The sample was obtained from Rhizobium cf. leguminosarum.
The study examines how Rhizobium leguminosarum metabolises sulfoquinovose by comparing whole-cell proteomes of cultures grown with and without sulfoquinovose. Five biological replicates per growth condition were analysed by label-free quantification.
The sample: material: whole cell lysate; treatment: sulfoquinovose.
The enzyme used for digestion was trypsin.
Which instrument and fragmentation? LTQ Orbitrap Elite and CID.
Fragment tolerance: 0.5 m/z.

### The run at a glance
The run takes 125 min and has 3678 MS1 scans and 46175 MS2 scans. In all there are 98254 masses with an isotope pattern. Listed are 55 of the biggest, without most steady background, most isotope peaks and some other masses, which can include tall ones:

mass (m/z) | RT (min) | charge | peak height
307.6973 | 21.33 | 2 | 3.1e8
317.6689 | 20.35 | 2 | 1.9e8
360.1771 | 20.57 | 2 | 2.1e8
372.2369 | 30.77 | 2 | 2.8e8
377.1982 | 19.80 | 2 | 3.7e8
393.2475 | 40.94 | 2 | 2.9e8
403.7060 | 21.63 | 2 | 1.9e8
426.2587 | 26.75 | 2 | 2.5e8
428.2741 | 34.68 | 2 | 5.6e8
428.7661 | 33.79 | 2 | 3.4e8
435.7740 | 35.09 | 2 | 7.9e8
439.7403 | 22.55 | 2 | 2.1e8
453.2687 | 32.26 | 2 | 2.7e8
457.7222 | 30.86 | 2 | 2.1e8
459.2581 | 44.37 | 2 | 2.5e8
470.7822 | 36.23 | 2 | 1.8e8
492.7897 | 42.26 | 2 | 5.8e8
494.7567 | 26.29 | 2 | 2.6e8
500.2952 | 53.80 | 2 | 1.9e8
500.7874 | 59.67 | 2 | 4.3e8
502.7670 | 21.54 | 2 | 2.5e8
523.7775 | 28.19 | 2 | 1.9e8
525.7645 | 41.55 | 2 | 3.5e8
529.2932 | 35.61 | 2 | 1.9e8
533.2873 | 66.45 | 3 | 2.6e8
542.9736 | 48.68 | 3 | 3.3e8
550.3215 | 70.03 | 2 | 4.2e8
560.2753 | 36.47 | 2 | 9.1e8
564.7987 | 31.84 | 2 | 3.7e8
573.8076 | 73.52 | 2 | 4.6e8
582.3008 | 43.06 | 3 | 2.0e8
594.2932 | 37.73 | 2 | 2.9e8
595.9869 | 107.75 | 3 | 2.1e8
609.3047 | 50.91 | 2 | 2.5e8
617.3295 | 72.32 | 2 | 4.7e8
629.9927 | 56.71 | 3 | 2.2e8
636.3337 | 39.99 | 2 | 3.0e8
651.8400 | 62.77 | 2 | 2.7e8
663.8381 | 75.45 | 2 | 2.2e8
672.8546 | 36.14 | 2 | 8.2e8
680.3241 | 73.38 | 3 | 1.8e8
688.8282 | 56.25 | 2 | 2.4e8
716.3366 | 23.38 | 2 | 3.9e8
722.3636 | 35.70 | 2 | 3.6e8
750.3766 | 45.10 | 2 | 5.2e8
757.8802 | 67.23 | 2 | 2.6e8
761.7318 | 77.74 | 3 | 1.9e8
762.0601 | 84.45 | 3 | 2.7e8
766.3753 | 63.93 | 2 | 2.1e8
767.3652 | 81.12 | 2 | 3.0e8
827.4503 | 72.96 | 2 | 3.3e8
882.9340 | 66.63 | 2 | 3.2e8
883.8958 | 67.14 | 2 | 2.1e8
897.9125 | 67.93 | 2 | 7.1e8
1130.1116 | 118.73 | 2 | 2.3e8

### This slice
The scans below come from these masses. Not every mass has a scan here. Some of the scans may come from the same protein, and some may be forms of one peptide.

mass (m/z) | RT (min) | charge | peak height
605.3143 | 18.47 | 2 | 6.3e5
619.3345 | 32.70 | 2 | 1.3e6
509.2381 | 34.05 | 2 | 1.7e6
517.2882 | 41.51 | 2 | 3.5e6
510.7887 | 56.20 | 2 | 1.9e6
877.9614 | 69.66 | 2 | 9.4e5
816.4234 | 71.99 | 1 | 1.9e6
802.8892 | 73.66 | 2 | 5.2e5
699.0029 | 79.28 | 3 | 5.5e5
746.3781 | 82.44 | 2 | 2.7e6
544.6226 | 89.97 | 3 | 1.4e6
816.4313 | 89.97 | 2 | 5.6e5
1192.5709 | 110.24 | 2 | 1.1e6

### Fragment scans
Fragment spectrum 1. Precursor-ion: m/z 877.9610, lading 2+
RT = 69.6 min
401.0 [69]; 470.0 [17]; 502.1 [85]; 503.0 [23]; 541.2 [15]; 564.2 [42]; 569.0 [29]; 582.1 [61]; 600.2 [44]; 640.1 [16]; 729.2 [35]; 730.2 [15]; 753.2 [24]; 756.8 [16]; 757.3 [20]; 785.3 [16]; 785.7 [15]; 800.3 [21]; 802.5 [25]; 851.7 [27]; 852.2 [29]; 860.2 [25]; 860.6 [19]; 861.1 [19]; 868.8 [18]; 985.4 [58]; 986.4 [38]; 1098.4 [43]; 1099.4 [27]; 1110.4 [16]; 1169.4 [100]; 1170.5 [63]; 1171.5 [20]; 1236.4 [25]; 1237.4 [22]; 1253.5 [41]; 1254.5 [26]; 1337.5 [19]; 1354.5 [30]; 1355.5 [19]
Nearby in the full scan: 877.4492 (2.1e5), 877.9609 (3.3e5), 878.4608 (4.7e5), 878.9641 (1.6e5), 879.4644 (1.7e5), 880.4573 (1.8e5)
Plausible peptides:
- ANGPFVAINAANITPER	0.99
Peak annotations:
401.0 y3
470.0 b5-NH3
502.1 y4
503.0 y4 isotope
569.0 b6-NH3
640.1 b7-NH3
729.2 y6
730.2 y6 isotope
753.2 b8-NH3
756.8 y14++
785.3 y15++
800.3 y7
868.8 parent-H2O++
985.4 y9
986.4 y9 isotope
1098.4 y10
1099.4 y10 isotope
1169.4 y11
1170.5 y11 isotope
1236.4 b13-NH3
1237.4 b13-NH3 isotope
1253.5 b13
1254.5 b13 isotope
1337.5 b14-NH3
1354.5 b14
1355.5 b14 isotope

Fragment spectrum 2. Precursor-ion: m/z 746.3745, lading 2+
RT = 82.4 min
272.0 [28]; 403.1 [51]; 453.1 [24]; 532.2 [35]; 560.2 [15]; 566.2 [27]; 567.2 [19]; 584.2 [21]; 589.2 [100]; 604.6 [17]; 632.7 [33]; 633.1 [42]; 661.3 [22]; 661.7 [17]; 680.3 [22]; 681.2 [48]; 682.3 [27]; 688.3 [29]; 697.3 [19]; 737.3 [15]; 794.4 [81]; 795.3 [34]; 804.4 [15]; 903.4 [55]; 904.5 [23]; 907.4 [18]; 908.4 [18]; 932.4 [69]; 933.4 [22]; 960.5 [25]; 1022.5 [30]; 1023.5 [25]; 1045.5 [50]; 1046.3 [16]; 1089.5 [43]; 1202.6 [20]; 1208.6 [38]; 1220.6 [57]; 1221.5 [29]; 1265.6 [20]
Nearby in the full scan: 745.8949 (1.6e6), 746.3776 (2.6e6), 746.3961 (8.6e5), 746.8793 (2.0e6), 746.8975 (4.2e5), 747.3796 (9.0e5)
Plausible peptides:
- GILYLDEVGEMPR	0.90
Peak annotations:
272.0 y2
403.1 y3
532.2 y4
560.2 b5
589.2 y5
604.6 y10++
661.3 y11++
688.3 y6
737.3 parent-H2O++
804.4 b7
903.4 b8
904.5 b8 isotope
932.4 y8
933.4 y8 isotope
960.5 b9
1045.5 y9
1046.3 y9 isotope
1089.5 b10
1202.6 b11-H2O
1208.6 y10
1220.6 b11
1221.5 b11 isotope

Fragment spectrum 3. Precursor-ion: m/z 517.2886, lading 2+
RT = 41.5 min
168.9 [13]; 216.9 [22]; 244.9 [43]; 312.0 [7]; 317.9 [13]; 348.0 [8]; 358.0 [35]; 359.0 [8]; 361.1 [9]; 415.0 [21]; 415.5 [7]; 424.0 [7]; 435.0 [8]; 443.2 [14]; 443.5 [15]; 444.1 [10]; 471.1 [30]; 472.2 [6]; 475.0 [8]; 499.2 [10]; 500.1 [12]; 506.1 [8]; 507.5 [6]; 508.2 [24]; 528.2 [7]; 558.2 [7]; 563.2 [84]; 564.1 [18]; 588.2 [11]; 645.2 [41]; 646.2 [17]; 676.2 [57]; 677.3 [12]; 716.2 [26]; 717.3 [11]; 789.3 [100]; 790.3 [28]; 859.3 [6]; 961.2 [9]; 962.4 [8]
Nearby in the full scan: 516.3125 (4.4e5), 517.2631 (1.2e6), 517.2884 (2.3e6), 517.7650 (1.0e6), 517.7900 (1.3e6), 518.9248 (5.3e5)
Plausible peptides:
- IMILGASGSGK	0.99
Peak annotations:
216.9 a2
244.9 b2
348.0 y4
358.0 b3
359.0 b3 isotope
435.0 y5
443.2 a4
471.1 b4
472.2 b4 isotope
506.1 y6
508.2 parent-H2O++
528.2 b5
563.2 y7
564.1 y7 isotope
676.2 y8
677.3 y8 isotope
789.3 y9
790.3 y9 isotope
859.3 a10

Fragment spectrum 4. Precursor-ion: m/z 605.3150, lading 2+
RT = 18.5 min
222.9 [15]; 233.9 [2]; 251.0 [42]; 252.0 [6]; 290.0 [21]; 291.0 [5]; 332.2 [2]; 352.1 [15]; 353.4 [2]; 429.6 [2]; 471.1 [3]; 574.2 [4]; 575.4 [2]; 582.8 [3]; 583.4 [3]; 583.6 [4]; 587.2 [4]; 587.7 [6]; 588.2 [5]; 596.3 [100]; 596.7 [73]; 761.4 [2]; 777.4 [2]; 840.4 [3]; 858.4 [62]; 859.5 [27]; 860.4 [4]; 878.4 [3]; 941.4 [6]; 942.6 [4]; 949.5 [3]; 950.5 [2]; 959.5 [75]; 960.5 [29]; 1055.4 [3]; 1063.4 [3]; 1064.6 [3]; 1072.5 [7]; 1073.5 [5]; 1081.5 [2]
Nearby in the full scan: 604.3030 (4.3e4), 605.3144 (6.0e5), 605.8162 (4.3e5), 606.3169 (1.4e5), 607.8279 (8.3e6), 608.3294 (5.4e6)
Plausible peptides:
- HLTPGEAATANK	0.99
Peak annotations:
222.9 a2
251.0 b2
332.2 y3
352.1 b3
429.6 y9++
596.3 parent-H2O++
761.4 y8
777.4 b8
840.4 y9-H2O
858.4 y9
859.5 y9 isotope
878.4 b9
941.4 y10-H2O
949.5 b10
950.5 b10 isotope
959.5 y10
960.5 y10 isotope
1055.4 y11-NH3
1063.4 b11
1072.5 y11
1073.5 y11 isotope

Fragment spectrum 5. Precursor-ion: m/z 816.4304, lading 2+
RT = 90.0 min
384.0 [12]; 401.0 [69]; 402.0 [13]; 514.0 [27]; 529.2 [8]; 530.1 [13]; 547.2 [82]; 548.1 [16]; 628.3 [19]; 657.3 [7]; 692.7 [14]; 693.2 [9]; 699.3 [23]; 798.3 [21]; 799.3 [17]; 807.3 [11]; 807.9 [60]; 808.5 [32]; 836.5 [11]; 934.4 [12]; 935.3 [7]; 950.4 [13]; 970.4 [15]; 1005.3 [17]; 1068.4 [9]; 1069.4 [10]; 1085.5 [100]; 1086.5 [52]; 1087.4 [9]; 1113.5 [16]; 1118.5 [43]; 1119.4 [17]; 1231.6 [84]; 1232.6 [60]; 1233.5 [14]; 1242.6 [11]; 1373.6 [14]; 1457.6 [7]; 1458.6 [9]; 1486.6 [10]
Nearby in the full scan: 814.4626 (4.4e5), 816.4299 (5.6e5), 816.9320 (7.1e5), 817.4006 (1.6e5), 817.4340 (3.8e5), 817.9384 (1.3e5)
Plausible peptides:
- REDIPFLVDQLMR	0.90
Peak annotations:
384.0 b3-NH3
401.0 b3
402.0 b3 isotope
514.0 b4
529.2 y4-H2O
530.1 y4-NH3
547.2 y4
548.1 y4 isotope
807.3 parent-H2O++
970.4 b8
1068.4 b9-NH3
1085.5 b9
1086.5 b9 isotope
1118.5 y9
1119.4 y9 isotope
1231.6 y10
1232.6 y10 isotope
1458.6 y12-NH3

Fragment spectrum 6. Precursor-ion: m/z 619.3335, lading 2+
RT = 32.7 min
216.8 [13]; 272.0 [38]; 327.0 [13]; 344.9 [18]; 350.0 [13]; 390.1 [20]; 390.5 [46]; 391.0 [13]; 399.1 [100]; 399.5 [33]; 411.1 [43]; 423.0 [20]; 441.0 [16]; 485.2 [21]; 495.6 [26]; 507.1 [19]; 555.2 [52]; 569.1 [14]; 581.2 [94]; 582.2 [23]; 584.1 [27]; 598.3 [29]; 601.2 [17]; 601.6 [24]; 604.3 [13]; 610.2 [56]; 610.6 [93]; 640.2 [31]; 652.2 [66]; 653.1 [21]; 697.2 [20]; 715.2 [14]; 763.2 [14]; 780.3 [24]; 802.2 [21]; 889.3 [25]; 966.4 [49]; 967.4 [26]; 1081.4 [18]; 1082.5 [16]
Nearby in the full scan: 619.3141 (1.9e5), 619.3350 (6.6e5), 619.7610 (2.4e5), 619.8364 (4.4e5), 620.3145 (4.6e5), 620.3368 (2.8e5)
Plausible peptides:
- [Gln->pyro-Glu]-QISEQAGIRPR	0.95
Peak annotations:
272.0 y2
399.1 y7++
411.1 y3-NH3
423.0 b4-H2O
441.0 b4
507.1 y9++
569.1 b5
581.2 y5-NH3
582.2 y5-NH3 isotope
598.3 y5
610.6 parent-H2O++
640.2 b6
697.2 b7
780.3 y7-NH3
966.4 b9
967.4 b9 isotope

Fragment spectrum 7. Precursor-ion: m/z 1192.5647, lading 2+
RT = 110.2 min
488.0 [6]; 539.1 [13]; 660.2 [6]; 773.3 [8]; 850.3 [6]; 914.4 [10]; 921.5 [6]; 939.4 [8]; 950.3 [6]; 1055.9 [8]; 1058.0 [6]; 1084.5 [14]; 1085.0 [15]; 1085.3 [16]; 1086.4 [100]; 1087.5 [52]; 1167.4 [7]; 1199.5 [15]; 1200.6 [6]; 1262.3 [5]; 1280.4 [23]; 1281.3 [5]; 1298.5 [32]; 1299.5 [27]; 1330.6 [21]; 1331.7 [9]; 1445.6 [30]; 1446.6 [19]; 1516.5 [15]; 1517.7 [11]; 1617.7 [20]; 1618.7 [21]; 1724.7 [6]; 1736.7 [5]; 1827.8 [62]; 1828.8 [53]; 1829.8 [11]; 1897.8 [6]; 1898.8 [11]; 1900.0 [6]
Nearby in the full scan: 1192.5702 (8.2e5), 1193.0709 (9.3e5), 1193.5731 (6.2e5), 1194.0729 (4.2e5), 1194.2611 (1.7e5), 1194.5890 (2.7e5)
Plausible peptides:
- TDGPDAPITADMLPTDLGDMLPK	0.99
Peak annotations:
488.0 y4
539.1 b6-H2O
660.2 y6
773.3 y7
850.3 b9-H2O
914.4 y17++
939.4 b10
950.3 y18++
1055.9 y20++
1085.0 y21++
1086.4 y10
1087.5 y10 isotope
1167.4 b12-H2O
1199.5 y11
1200.6 y11 isotope
1280.4 b13-H2O
1281.3 b13-H2O isotope
1298.5 b13
1299.5 b13 isotope
1330.6 y12
1331.7 y12 isotope
1445.6 y13
1446.6 y13 isotope
1516.5 y14
1517.7 y14 isotope
1617.7 y15
1618.7 y15 isotope
1724.7 b17
1827.8 y17
1828.8 y17 isotope
1898.8 y18

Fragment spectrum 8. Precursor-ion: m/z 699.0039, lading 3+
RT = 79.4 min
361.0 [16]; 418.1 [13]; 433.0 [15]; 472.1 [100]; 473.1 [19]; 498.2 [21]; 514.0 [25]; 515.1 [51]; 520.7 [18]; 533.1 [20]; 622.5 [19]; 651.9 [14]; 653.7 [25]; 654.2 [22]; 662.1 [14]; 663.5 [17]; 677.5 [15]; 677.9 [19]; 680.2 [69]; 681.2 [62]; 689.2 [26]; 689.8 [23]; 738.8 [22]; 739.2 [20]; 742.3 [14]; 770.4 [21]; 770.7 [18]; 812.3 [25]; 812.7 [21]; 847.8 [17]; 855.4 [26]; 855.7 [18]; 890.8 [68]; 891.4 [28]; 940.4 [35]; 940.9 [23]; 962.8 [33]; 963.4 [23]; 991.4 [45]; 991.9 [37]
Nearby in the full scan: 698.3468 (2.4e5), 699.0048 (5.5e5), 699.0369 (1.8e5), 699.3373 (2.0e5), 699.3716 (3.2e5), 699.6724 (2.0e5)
Plausible peptides:
- IGDDAM[Oxidation]AVLQAHDWPGNIR	0.99
Peak annotations:
472.1 b5
473.1 b5 isotope
533.1 y9++
653.7 y11++
677.5 b13++
738.8 y13++
742.3 y6
770.4 b14++
812.3 y14++
847.8 y15++ or b16++
962.8 y17++
991.4 y18++

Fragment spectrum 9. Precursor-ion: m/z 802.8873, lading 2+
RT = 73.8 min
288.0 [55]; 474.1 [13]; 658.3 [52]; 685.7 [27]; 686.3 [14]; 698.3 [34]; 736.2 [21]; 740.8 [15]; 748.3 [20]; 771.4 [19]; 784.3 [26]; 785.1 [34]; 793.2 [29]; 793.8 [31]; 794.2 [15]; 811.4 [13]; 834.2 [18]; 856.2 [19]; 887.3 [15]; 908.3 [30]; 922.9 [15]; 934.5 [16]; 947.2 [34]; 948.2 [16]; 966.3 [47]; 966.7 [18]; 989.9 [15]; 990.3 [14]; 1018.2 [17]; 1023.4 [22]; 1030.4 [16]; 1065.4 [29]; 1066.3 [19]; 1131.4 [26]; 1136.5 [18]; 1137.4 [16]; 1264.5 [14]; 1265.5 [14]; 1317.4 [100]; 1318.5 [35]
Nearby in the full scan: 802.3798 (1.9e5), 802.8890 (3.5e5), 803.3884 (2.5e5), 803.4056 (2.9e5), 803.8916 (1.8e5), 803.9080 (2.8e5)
Plausible peptides:
- SFTDMDHIAIADLR	0.99
Peak annotations:
288.0 y2
474.1 y4
658.3 y6
685.7 y12++
771.4 y7
793.8 parent-H2O++
834.2 b7
908.3 y8
947.2 b8
948.2 b8 isotope
990.3 a9
1018.2 b9
1023.4 y9
1131.4 b10
1136.5 y10-H2O
1317.4 b12
1318.5 b12 isotope

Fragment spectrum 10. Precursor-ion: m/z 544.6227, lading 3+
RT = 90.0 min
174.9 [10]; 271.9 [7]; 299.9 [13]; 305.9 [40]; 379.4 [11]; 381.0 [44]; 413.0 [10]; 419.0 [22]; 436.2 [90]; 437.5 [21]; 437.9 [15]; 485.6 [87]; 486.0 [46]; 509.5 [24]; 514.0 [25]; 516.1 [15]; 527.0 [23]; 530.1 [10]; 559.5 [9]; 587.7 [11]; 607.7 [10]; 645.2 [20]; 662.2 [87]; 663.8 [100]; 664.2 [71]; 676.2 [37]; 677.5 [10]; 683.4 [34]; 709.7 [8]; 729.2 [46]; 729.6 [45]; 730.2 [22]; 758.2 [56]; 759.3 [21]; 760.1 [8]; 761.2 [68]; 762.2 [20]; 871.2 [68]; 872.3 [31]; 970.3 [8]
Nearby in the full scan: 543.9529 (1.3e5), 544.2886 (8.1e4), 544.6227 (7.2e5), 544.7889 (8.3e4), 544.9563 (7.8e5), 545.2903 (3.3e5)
Plausible peptides:
- REDIPFLVDQLMR	0.99
Peak annotations:
174.9 y1
305.9 y2
379.4 b6++
381.0 y6++
419.0 y3
436.2 b7++
437.5 y7++
485.6 b8++
514.0 b4
530.1 y4-NH3
559.5 y9++
645.2 y5-NH3
662.2 y5
663.8 b11++
729.2 b12++
758.2 b6
759.3 b6 isotope
761.2 y6
762.2 y6 isotope
871.2 b7
872.3 b7 isotope
970.3 b8

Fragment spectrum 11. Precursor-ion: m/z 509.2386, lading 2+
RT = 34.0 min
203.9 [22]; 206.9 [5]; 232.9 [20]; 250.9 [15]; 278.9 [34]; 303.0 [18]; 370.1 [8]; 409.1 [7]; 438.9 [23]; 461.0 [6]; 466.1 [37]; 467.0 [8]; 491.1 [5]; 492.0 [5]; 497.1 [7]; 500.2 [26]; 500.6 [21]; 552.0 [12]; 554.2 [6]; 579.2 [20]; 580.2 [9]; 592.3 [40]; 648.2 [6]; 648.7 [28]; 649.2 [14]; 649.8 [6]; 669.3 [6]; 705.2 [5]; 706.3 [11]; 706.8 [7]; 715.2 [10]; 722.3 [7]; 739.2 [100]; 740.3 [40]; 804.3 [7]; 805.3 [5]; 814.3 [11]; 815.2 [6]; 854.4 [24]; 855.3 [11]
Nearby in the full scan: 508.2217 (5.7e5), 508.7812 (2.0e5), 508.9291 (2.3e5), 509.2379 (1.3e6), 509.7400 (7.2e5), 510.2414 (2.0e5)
Plausible peptides:
- YDC[Carbamidomethyl]LYVGK	0.99
Peak annotations:
203.9 y2
250.9 a2
278.9 b2
303.0 y3
370.1 y6++
438.9 b3
466.1 y4
467.0 y4 isotope
500.2 parent-H2O++
552.0 b4
579.2 y5
580.2 y5 isotope
715.2 b5
722.3 y6-NH3
739.2 y6
740.3 y6 isotope
814.3 b6
815.2 b6 isotope
854.4 y7
855.3 y7 isotope

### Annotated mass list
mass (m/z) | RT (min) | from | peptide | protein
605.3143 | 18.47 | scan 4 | HLTPGEAATANK | kduI
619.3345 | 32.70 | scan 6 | [Gln->pyro-Glu]-QISEQAGIRPR | C4-dicarboxylate transport transcriptional regulatory protein DctD (A0A444IAE1)
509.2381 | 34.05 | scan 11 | YDC[Carbamidomethyl]LYVGK | kduI
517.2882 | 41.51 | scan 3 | IMILGASGSGK | C4-dicarboxylate transport transcriptional regulatory protein DctD (A0A444IAE1)
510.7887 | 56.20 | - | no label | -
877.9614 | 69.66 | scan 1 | ANGPFVAINAANITPER | C4-dicarboxylate transport transcriptional regulatory protein DctD (A0A444IAE1)
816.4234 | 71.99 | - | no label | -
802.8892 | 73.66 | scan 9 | SFTDMDHIAIADLR | kduI
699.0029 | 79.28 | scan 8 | IGDDAM[Oxidation]AVLQAHDWPGNIR | C4-dicarboxylate transport transcriptional regulatory protein DctD (A0A444IAE1)
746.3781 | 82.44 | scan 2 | GILYLDEVGEMPR | C4-dicarboxylate transport transcriptional regulatory protein DctD (A0A444IAE1)
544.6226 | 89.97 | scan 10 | REDIPFLVDQLMR | C4-dicarboxylate transport transcriptional regulatory protein DctD (A0A444IAE1)
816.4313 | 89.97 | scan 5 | REDIPFLVDQLMR | C4-dicarboxylate transport transcriptional regulatory protein DctD (A0A444IAE1)
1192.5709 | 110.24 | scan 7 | TDGPDAPITADMLPTDLGDMLPK | C4-dicarboxylate transport transcriptional regulatory protein DctD (A0A444IAE1)

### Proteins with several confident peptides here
- Scans 1, 2, 3, 5, 6, 7, 8 and 10: 7 peptides of C4-dicarboxylate transport transcriptional regulatory protein DctD (EHI47_04225, A0A444IAE1, Rhizobium leguminosarum). These scans cover residues 166-176, 190-206, 233-245, 314-337, 339-357 and 372-394 of its 454 residues.
- Scans 4, 9 and 11: 3 peptides of 4-deoxy-L-threo-5-hexosulose-uronate ketol-isomerase (kduI, A0A179BUU7, Rhizobium leguminosarum). These scans cover residues 101-108, 149-160 and 265-278 of its 278 residues.